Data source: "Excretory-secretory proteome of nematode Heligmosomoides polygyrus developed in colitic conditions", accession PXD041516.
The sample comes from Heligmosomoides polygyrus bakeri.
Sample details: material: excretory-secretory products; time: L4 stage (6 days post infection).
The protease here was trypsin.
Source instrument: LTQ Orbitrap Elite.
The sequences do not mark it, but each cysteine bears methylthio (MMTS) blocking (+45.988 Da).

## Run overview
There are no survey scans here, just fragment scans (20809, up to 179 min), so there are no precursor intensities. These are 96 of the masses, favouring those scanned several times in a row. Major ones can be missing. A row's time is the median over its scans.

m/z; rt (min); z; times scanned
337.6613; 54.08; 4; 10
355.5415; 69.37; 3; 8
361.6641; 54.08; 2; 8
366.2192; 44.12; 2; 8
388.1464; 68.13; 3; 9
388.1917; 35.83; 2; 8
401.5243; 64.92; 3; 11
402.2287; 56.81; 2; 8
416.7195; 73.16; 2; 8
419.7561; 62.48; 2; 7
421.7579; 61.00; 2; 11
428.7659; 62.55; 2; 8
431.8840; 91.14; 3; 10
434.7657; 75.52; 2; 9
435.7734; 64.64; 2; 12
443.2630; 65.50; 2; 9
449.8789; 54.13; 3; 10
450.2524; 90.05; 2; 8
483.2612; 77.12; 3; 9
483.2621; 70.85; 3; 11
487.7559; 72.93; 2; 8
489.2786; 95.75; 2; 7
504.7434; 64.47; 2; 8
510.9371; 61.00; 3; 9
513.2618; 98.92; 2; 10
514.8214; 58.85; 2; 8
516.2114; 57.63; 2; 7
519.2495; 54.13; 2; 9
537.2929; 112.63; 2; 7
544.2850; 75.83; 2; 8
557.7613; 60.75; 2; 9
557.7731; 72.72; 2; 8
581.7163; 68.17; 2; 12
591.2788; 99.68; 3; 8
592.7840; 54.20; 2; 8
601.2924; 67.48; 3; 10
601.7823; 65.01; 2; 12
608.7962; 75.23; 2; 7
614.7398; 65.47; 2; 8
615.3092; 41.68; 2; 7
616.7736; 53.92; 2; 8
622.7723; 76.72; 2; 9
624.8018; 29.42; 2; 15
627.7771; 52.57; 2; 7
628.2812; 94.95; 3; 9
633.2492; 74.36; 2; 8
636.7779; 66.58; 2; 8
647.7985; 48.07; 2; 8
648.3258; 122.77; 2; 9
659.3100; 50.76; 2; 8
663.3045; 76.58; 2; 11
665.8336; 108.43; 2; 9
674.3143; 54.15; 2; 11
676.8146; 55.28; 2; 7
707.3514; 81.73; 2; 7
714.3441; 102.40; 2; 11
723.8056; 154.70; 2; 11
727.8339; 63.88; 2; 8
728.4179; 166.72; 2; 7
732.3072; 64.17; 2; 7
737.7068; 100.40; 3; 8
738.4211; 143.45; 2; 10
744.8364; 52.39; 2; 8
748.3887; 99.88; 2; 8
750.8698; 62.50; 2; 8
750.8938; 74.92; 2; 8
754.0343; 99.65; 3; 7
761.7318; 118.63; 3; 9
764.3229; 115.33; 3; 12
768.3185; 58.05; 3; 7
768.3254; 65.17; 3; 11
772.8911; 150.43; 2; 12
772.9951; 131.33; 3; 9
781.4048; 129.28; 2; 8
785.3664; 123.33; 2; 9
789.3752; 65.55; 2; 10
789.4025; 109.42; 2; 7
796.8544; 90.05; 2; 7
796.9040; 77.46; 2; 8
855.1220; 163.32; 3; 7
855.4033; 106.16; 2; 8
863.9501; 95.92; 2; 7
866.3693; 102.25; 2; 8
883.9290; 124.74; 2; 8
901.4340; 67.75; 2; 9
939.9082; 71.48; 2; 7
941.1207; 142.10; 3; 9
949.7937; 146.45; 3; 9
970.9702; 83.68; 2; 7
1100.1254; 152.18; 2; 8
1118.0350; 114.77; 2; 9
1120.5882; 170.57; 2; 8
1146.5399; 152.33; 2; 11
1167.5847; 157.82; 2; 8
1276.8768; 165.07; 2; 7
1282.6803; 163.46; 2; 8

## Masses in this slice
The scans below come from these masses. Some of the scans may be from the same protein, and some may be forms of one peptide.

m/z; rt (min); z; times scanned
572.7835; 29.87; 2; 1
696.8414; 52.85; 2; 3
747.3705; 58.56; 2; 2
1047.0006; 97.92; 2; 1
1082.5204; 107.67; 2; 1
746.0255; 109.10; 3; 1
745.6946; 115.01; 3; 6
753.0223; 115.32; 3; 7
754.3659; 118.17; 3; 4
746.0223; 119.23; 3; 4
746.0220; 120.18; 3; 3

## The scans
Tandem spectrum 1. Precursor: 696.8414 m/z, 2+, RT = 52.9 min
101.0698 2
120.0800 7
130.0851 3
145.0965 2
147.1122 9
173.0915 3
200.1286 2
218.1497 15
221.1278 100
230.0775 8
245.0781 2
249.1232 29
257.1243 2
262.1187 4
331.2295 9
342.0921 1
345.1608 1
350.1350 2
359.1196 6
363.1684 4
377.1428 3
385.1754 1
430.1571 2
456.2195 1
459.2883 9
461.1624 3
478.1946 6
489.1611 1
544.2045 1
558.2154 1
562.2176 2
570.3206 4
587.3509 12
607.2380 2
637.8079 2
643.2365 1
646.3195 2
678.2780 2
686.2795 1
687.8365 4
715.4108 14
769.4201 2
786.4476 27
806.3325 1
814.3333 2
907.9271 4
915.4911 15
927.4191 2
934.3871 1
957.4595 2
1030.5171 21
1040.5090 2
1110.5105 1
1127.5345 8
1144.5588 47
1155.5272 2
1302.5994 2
Proposed sequence: TFNDEAQQQLAK
Conf.: 99%
Lower-ranked matches: none
Identified fragments: imm Q (101.07), imm F (120.08), y1-NH3 (130.09), y1 (147.11), y2 (218.15), a2 (221.13), internal-ND (230.08), internal-DE (245.08), b2 (249.12), internal-QQ (257.12), internal-FN (262.12), y3 (331.23), b3-H2O (345.16), internal-NDE (359.12), b3 (363.17), internal-FND (377.14), internal-NDEA (430.16), internal-AQQQ (456.22), y4 (459.29), b4-NH3 (461.16), b4 (478.19), y5-NH3 (570.32), y5 (587.35), b5 (607.24), y11-NH3++ (637.81), y11++ (646.32), b6 (678.28), parent-H2O++ (687.84), y6 (715.41), y7-NH3 (769.42), y7 (786.45), b7 (806.33), y8 (915.49), b8 (934.39), y9 (1030.52), y10-NH3 (1127.53), y10 (1144.56)

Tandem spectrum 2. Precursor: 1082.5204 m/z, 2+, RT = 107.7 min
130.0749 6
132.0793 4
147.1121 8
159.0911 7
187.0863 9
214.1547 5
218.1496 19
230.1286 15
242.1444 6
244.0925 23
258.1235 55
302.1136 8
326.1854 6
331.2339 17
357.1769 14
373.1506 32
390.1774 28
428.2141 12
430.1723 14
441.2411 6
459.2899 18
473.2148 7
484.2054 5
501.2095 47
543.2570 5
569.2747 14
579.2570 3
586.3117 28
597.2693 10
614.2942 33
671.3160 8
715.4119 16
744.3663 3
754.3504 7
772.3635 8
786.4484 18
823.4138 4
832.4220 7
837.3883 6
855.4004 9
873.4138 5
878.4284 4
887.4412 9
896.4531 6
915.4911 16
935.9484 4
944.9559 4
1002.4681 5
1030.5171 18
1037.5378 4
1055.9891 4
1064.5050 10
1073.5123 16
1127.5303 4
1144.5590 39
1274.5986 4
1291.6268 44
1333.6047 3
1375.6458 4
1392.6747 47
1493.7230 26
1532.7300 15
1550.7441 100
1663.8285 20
Compared with scan 1, the neutral mass is about 771.36 Da heavier. Shared peaks include that scan's y2, y3, y4, y6, y7, y8, y9 and y10.
Proposed sequence: AWDQLGTTFNDEAQQQLAK
Conf.: 99%
Lower-ranked matches: none
Identified fragments: y1 (147.11), imm W (159.09), y2 (218.15), a2 (230.13), internal-DQ (244.09), b2 (258.12), internal-WD (302.11), y3 (331.23), internal-DQL (357.18), b3 (373.15), internal-WDQ (430.17), y4 (459.29), a4 (473.21), b4 (501.21), internal-WDQL (543.26), b5-NH3 (597.27), b5 (614.29), b6 (671.32), y6 (715.41), a7 (744.37), b7-H2O (754.35), b7 (772.36), y7 (786.45), y15-H2O++ (823.41), y15++ (832.42), b8-H2O (855.40), b8 (873.41), y16-H2O++ (887.44), y16++ (896.45), y8 (915.49), y17-H2O++ (944.96), b9-H2O (1002.47), y9 (1030.52), parent-H2O++ (1073.51), y10-NH3 (1127.53), y10 (1144.56), y11-NH3 (1274.60), y11 (1291.63), y12-NH3 (1375.65), y12 (1392.67), y13 (1493.72), y14-H2O (1532.73), y14 (1550.74), y15 (1663.83)

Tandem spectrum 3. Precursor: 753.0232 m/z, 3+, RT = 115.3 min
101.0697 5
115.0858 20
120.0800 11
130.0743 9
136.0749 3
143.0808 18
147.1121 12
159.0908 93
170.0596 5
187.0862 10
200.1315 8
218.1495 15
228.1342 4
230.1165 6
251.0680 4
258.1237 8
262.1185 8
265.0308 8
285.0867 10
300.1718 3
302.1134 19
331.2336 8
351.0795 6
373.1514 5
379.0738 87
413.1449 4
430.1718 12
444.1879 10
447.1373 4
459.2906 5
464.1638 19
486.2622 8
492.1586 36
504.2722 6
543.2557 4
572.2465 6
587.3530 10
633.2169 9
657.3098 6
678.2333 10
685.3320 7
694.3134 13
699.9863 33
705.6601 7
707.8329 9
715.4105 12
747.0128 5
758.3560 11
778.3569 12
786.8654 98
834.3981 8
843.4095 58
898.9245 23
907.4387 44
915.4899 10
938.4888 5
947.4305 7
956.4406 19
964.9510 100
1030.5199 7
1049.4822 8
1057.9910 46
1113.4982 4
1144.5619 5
Proposed sequence: none found

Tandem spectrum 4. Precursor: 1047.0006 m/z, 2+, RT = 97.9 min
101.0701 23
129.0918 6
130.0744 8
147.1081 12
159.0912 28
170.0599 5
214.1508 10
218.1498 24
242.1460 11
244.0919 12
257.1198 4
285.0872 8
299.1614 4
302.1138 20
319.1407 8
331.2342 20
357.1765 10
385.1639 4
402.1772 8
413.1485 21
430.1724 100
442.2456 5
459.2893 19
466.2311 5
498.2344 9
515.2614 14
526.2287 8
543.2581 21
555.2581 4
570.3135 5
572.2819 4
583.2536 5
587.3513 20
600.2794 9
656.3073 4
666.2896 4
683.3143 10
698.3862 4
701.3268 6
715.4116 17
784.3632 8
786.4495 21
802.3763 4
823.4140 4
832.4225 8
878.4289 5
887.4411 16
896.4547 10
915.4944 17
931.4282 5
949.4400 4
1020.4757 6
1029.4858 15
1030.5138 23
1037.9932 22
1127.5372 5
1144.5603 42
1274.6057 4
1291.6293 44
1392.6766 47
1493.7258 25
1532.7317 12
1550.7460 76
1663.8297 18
Relative to scan 2, the neutral mass is about 71.04 Da lighter. Recurring here: scan 2's y10, y11, y12, y13, y14, y15, y15++ and y16++. Shifted by that mass: that scan's b3 to 302.11 (b2 here), b4 to 430.17 (b3 here), b5 to 543.26 (b4 here), b6 to 600.28 (b5 here), b7 to 701.33 (b6 here).
Proposed sequence: WDQLGTTFNDEAQQQLAK
Conf.: 99%
Lower-ranked matches: none
Identified fragments: imm Q (101.07), imm W (159.09), y2 (218.15), internal-DQ (244.09), b2 (302.11), y3 (331.23), internal-DQL (357.18), a3 (402.18), b3-NH3 (413.15), b3 (430.17), y4 (459.29), a4 (515.26), b4-NH3 (526.23), b4 (543.26), a5 (572.28), b5-NH3 (583.25), y5 (587.35), b5 (600.28), b6-H2O (683.31), y6-NH3 (698.39), b6 (701.33), y6 (715.41), b7-H2O (784.36), y7 (786.45), b7 (802.38), y15-H2O++ (823.41), y15++ (832.42), y16-H2O++ (887.44), y16++ (896.45), y8 (915.49), b8-H2O (931.43), b8 (949.44), y9 (1030.51), parent-H2O++ (1037.99), y10-NH3 (1127.54), y10 (1144.56), y11-NH3 (1274.61), y11 (1291.63), y12 (1392.68), y13 (1493.73), y14-H2O (1532.73), y14 (1550.75), y15 (1663.83)

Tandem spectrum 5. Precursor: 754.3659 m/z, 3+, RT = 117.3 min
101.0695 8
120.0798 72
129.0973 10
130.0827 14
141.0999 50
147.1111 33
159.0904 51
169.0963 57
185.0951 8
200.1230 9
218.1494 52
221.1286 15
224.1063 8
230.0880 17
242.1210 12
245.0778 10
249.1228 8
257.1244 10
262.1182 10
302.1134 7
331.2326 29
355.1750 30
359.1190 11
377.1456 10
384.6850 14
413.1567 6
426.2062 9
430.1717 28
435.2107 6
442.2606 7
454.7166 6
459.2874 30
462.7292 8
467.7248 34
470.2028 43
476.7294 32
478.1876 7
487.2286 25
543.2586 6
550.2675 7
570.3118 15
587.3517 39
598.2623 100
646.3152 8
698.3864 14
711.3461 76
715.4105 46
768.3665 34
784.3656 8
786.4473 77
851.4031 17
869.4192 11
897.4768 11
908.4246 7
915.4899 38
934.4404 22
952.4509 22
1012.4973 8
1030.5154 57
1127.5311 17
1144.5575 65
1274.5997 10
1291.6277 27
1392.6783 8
Against scan 2, the neutral mass is about 97.05 Da heavier. The peaks in common include that scan's y4, y6, y7, y8, y9, y10, y11 and y12. Shifted by that mass: that scan's b2 to 355.18 (b3 here), b3 to 470.20 (b4 here), b4 to 598.26 (b5 here), b5 to 711.35 (b6 here), b6 to 768.37 (b7 here).
Proposed sequence: (+26)-AAWDQLGTTFNDEAQQQLAK
Conf.: 85%
Lower-ranked matches: none of these, 15%
Identified fragments: imm Q (101.07), imm F (120.08), a2 (141.10), y1 (147.11), imm W (159.09), b2 (169.10), y2 (218.15), internal-TF-CO (221.13), internal-DE (245.08), internal-TF (249.12), internal-QQ (257.12), internal-FN (262.12), internal-WD (302.11), y3 (331.23), b3 (355.18), internal-NDE (359.12), internal-FND (377.15), internal-WDQ (430.17), y4-NH3 (442.26), y4 (459.29), b4 (470.20), internal-WDQL (543.26), y5 (587.35), b5 (598.26), y11++ (646.32), y6-NH3 (698.39), b6 (711.35), y6 (715.41), b7 (768.37), y7 (786.45), b8-H2O (851.40), b8 (869.42), y8-H2O (897.48), y8 (915.49), b9-H2O (952.45), y9-H2O (1012.50), y9 (1030.52), y10-NH3 (1127.53), y10 (1144.56), y11-NH3 (1274.60), y11 (1291.63), y12 (1392.68)

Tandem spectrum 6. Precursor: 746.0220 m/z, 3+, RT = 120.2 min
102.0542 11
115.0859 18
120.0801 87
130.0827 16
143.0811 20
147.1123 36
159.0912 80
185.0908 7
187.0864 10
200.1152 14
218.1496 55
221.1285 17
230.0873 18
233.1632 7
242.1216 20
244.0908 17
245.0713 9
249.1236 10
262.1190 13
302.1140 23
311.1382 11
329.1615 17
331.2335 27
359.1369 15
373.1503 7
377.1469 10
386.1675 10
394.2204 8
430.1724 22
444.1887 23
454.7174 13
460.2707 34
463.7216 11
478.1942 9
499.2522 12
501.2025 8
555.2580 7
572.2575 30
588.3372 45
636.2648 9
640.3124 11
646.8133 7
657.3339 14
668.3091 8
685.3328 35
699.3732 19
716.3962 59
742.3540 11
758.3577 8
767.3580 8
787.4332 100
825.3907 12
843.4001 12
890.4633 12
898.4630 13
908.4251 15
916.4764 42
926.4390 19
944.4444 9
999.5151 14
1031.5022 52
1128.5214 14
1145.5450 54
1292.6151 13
Against scan 5, the neutral mass is about 25.03 Da lighter. The peaks in common include that scan's y1, y2 and y3.
Proposed sequence: AAWDQLGTTFNDEAQQQ(deam)LAK
Conf.: 90%
Lower-ranked matches: AAWDQLGTTFNDEAQQ(deam)QLAK, 10%
Identified fragments (first sequence): imm E (102.05), a2 (115.09), imm F (120.08), b2 (143.08), y1 (147.11), imm W (159.09), y2 (218.15), internal-TF-CO (221.13), internal-TF (249.12), internal-FN (262.12), internal-WD (302.11), b3 (329.16), y3 (331.23), internal-AWD (373.15), internal-FND (377.15), internal-QQQ(deam) (386.17), y7++ (394.22), internal-WDQ (430.17), b4 (444.19), internal-TFND (478.19), internal-QQQ(deam)L (499.25), y5 (588.34), y11++ (646.81), a6 (657.33), b6-NH3 (668.31), b6 (685.33), y6-NH3 (699.37), y6 (716.40), b7 (742.35), y14-H2O++ (767.36), y7 (787.43), b8-H2O (825.39), b8 (843.40), y8-H2O (898.46), y8 (916.48), b9-H2O (926.44), b9 (944.44), y9 (1031.50), y10-NH3 (1128.52), y10 (1145.55), y11 (1292.62)

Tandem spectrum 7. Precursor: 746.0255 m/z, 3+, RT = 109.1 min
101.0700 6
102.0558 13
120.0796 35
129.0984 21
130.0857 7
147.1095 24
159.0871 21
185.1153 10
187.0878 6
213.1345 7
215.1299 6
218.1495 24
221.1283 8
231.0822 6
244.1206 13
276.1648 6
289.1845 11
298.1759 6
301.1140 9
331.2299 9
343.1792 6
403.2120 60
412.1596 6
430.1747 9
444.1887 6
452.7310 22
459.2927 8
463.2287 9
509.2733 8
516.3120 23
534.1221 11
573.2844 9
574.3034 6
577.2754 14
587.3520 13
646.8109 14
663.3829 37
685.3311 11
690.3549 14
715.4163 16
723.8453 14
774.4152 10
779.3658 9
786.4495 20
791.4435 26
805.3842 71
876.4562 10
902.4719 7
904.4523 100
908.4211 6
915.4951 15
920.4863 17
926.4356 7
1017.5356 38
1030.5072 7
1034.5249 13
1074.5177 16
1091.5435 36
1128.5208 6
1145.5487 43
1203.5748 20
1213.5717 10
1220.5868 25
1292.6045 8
The same precursor as scan 6, but 11 min earlier. A modification may sit on another residue here, which would move the fragments between the two sites. Recurring here: that scan's b4, b6, y2, y3, y10, y11 and y11++.
Proposed sequence: AAWDQLGTTFN(deam)DEAQQQLAK
Conf.: 98%
Lower-ranked matches: none
Identified fragments: imm Q (101.07), imm E (102.06), imm F (120.08), y1-NH3 (130.09), y2 (218.15), y3 (331.23), internal-WDQ (430.17), b4 (444.19), y4 (459.29), y10++ (573.28), y5 (587.35), y11++ (646.81), b6 (685.33), y6 (715.42), y7 (786.45), y8 (915.50), b9-H2O (926.44), y9 (1030.51), y19-NH3++ (1074.52), y10-NH3 (1128.52), y10 (1145.55), y11 (1292.60)

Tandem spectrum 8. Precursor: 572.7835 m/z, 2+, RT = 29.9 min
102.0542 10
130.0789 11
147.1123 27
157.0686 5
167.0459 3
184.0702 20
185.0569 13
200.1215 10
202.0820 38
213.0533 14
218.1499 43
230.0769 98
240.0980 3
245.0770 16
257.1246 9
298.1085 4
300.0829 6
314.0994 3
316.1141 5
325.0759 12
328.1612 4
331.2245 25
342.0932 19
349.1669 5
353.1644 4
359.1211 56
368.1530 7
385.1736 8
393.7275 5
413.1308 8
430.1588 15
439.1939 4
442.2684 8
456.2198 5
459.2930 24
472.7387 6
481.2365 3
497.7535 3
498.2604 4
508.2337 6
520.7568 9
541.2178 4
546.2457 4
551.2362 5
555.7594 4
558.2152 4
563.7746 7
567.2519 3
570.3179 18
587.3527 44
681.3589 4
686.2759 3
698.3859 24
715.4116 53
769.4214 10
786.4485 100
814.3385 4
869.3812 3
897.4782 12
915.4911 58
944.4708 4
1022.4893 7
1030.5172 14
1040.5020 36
Relative to scan 1, the neutral mass is about 248.12 Da lighter. Shared peaks include scan 1's y1, y2, y4, y5, y6, y7, y8 and y9. Moved by the same mass: scan 1's b4 to 230.08 (b2 here), b5 to 359.12 (b3 here), b6 to 430.16 (b4 here), b7 to 558.22 (b5 here), b8 to 686.28 (b6 here).
Proposed sequence: NDEAQQQLAK
Conf.: 99%
Lower-ranked matches: none
Identified fragments: imm E (102.05), y1 (147.11), a2 (202.08), b2-NH3 (213.05), y2 (218.15), b2 (230.08), internal-DE (245.08), internal-QQ (257.12), internal-DEA (316.11), internal-AQQ (328.16), b3-NH3 (342.09), b3 (359.12), y7++ (393.73), b4-NH3 (413.13), b4 (430.16), y4-NH3 (442.27), internal-AQQQ (456.22), y4 (459.29), b5 (558.22), parent-H2O++ (563.77), y5 (587.35), b6 (686.28), y6-NH3 (698.39), y6 (715.41), y7-NH3 (769.42), y7 (786.45), b7 (814.34), y8-H2O (897.48), y8 (915.49), y9 (1030.52)

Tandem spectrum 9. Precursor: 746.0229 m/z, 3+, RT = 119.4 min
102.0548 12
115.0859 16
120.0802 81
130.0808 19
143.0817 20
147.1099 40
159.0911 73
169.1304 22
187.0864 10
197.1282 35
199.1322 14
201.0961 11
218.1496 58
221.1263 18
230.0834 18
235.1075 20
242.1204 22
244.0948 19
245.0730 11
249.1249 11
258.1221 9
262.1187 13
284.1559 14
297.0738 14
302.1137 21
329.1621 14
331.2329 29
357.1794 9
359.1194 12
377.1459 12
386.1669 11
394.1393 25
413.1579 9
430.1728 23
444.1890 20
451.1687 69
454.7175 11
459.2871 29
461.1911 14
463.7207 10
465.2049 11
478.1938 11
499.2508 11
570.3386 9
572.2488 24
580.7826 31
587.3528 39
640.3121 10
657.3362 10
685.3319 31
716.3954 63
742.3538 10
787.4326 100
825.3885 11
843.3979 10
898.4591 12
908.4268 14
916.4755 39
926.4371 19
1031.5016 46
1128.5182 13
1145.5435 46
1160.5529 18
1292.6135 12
Same precursor as scan 6. A modification may sit on another residue here, which would move the fragments between the two sites. Shared peaks include scan 6's y2, y3, y6, y7, y8, y9, y10 and y11.
Proposed sequence: AAWDQLGTTFNDEAQ(deam)QQLAK
Conf.: 98%
Lower-ranked matches: none
Identified fragments: imm E (102.05), a2 (115.09), imm F (120.08), b2 (143.08), imm W (159.09), y2 (218.15), internal-DQ (244.09), internal-TF (249.12), internal-AW (258.12), internal-FN (262.12), internal-WD (302.11), b3 (329.16), y3 (331.23), internal-DQL (357.18), internal-NDE (359.12), internal-FND (377.15), internal-Q(deam)QQ (386.17), internal-WDQ (430.17), b4 (444.19), internal-TFND (478.19), internal-Q(deam)QQL (499.25), b5 (572.25), y5 (587.35), a6 (657.34), b6 (685.33), y6 (716.40), b7 (742.35), y7 (787.43), b8-H2O (825.39), b8 (843.40), y8-H2O (898.46), y8 (916.48), b9-H2O (926.44), y9 (1031.50), y10-NH3 (1128.52), y10 (1145.54), y11 (1292.61)

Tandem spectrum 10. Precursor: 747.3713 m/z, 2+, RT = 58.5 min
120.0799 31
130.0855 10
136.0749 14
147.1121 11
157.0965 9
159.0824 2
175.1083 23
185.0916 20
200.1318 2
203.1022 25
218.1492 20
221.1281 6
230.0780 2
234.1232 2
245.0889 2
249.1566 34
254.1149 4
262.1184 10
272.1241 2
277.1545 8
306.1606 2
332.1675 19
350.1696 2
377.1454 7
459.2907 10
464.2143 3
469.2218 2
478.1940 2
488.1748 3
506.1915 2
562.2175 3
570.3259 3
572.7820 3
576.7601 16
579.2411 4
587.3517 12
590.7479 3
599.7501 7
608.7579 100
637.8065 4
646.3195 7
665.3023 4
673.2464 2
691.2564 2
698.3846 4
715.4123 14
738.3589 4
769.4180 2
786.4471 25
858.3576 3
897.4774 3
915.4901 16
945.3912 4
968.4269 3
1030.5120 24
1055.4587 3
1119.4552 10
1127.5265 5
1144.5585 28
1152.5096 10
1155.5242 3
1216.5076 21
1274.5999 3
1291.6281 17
Relative to scan 1, the neutral mass is about 101.06 Da heavier. The peaks in common include scan 1's y4, y5, y6, y7, y8, y9, y10 and y11++. Moved by the same mass: scan 1's b4 to 579.24 (b5 here).
Proposed sequence: TTFNDEAQQQLAK
Conf.: 90%
Lower-ranked matches: none
Identified fragments: imm F (120.08), y1-NH3 (130.09), y1 (147.11), a2 (175.11), b2-H2O (185.09), b2 (203.10), y2 (218.15), internal-ND (230.08), internal-FN-CO (234.12), internal-FN (262.12), b3 (350.17), internal-FND (377.15), y4 (459.29), b4 (464.21), internal-TFND (478.19), internal-FNDE (506.19), b5-NH3 (562.22), y5-NH3 (570.33), y10++ (572.78), b5 (579.24), y5 (587.35), y11-NH3++ (637.81), y11++ (646.32), b6-NH3 (691.26), y6-NH3 (698.38), y6 (715.41), parent-H2O++ (738.36), y7-NH3 (769.42), y7 (786.45), y8-H2O (897.48), y8 (915.49), y9 (1030.51), y10-NH3 (1127.53), y10 (1144.56), y11-NH3 (1274.60), y11 (1291.63)

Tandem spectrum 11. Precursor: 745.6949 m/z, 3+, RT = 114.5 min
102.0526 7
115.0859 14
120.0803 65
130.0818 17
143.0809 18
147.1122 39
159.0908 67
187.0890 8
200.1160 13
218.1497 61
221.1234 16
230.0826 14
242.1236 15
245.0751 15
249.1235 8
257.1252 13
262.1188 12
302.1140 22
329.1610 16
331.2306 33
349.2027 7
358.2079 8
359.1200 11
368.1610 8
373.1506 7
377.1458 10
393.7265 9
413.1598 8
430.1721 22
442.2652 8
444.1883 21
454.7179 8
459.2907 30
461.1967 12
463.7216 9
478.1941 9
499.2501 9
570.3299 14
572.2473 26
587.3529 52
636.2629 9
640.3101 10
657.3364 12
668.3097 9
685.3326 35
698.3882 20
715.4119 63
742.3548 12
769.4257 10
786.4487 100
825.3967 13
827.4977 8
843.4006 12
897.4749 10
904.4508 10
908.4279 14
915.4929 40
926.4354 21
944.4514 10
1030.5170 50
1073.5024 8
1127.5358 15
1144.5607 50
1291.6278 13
Compared with scan 6, the neutral mass is about 0.98 Da lighter. Recurring here: scan 6's b4, b6, b7, b8, b9, y1, y2 and y3. Shifted by that mass, divided by the ion's charge: that scan's y5 to 587.35, y6 to 715.41, y7 to 786.45, y7++ to 393.73, y8 to 915.49.
Proposed sequence: AAWDQLGTTFNDEAQQQLAK
Conf.: 99%
Lower-ranked matches: none
Identified fragments: a2 (115.09), imm F (120.08), b2 (143.08), y1 (147.11), imm W (159.09), y2 (218.15), internal-DE (245.08), internal-TF (249.12), internal-QQ (257.13), internal-FN (262.12), internal-WD (302.11), b3 (329.16), y3 (331.23), y6++ (358.21), internal-NDE (359.12), internal-AWD (373.15), internal-FND (377.15), y7++ (393.73), internal-WDQ (430.17), y4-NH3 (442.27), b4 (444.19), y4 (459.29), internal-TFND (478.19), y5-NH3 (570.33), b5 (572.25), y5 (587.35), a6 (657.34), b6-NH3 (668.31), b6 (685.33), y6-NH3 (698.39), y6 (715.41), b7 (742.35), y7-NH3 (769.43), y7 (786.45), b8-H2O (825.40), b8 (843.40), y8-H2O (897.47), y8 (915.49), b9-H2O (926.44), b9 (944.45), y9 (1030.52), b10-H2O (1073.50), y10-NH3 (1127.54), y10 (1144.56), y11 (1291.63)

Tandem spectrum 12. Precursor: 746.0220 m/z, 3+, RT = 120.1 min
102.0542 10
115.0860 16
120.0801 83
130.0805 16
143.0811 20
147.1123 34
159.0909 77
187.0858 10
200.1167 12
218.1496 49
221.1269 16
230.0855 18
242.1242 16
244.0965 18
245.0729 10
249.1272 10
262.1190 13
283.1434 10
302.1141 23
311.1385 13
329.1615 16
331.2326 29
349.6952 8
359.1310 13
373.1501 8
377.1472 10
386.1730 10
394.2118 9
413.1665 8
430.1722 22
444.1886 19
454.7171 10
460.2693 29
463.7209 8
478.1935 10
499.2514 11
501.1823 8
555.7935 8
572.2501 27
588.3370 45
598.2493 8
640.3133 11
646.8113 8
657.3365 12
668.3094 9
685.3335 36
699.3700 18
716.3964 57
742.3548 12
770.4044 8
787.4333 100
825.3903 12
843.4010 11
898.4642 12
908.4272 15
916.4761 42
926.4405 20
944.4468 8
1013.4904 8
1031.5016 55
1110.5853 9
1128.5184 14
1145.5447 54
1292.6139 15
Same precursor as scan 6 and at about the same time. Recurring here: that scan's y5, y6, y7, y8, y9, y10, y11 and y11++.
Proposed sequence: AAWDQLGTTFNDEAQQQ(deam)LAK
Conf.: 90%
Lower-ranked matches: AAWDQLGTTFNDEAQQ(deam)QLAK, 10%
Identified fragments (first sequence): imm E (102.05), a2 (115.09), imm F (120.08), b2 (143.08), y1 (147.11), imm W (159.09), y2 (218.15), internal-FN (262.12), internal-WD (302.11), b3 (329.16), y3 (331.23), internal-AWD (373.15), internal-FND (377.15), internal-WDQ (430.17), b4 (444.19), internal-TFND (478.19), internal-QQQ(deam)L (499.25), b5 (572.25), y5 (588.34), y11++ (646.81), a6 (657.34), b6-NH3 (668.31), b6 (685.33), y6-NH3 (699.37), y6 (716.40), b7 (742.35), y7-NH3 (770.40), y7 (787.43), b8-H2O (825.39), b8 (843.40), y8-H2O (898.46), y8 (916.48), b9-H2O (926.44), b9 (944.45), y9-H2O (1013.49), y9 (1031.50), y10-NH3 (1128.52), y10 (1145.54), y11 (1292.61)

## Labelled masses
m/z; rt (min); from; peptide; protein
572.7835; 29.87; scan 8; NDEAQQQLAK; GLOBIN domain-containing protein (A0A183G0G6)
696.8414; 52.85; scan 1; TFNDEAQQQLAK; GLOBIN domain-containing protein (A0A183G0G6)
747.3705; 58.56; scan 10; TTFNDEAQQQLAK; GLOBIN domain-containing protein (A0A183G0G6)
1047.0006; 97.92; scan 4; WDQLGTTFNDEAQQQLAK; GLOBIN domain-containing protein (A0A183G0G6)
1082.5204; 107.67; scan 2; AWDQLGTTFNDEAQQQLAK; GLOBIN domain-containing protein (A0A183G0G6)
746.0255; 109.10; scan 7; AAWDQLGTTFN(deam)DEAQQQLAK; GLOBIN domain-containing protein (A0A183G0G6)
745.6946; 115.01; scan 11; AAWDQLGTTFNDEAQQQLAK; GLOBIN domain-containing protein (A0A183G0G6)
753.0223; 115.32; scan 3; unknown; -
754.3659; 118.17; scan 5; (+26)-AAWDQLGTTFNDEAQQQLAK; GLOBIN domain-containing protein (A0A183G0G6)
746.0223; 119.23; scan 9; AAWDQLGTTFNDEAQ(deam)QQLAK; GLOBIN domain-containing protein (A0A183G0G6)
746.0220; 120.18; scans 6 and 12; AAWDQLGTTFNDEAQQQ(deam)LAK (site uncertain); GLOBIN domain-containing protein (A0A183G0G6)

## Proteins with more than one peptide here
- Scans 1, 2, 4, 5, 6, 7, 8, 9, 10, 11 and 12: 6 peptides of GLOBIN domain-containing protein (HPBE_LOCUS14590, A0A183G0G6). These scans cover residues 151-170 of its 176 residues.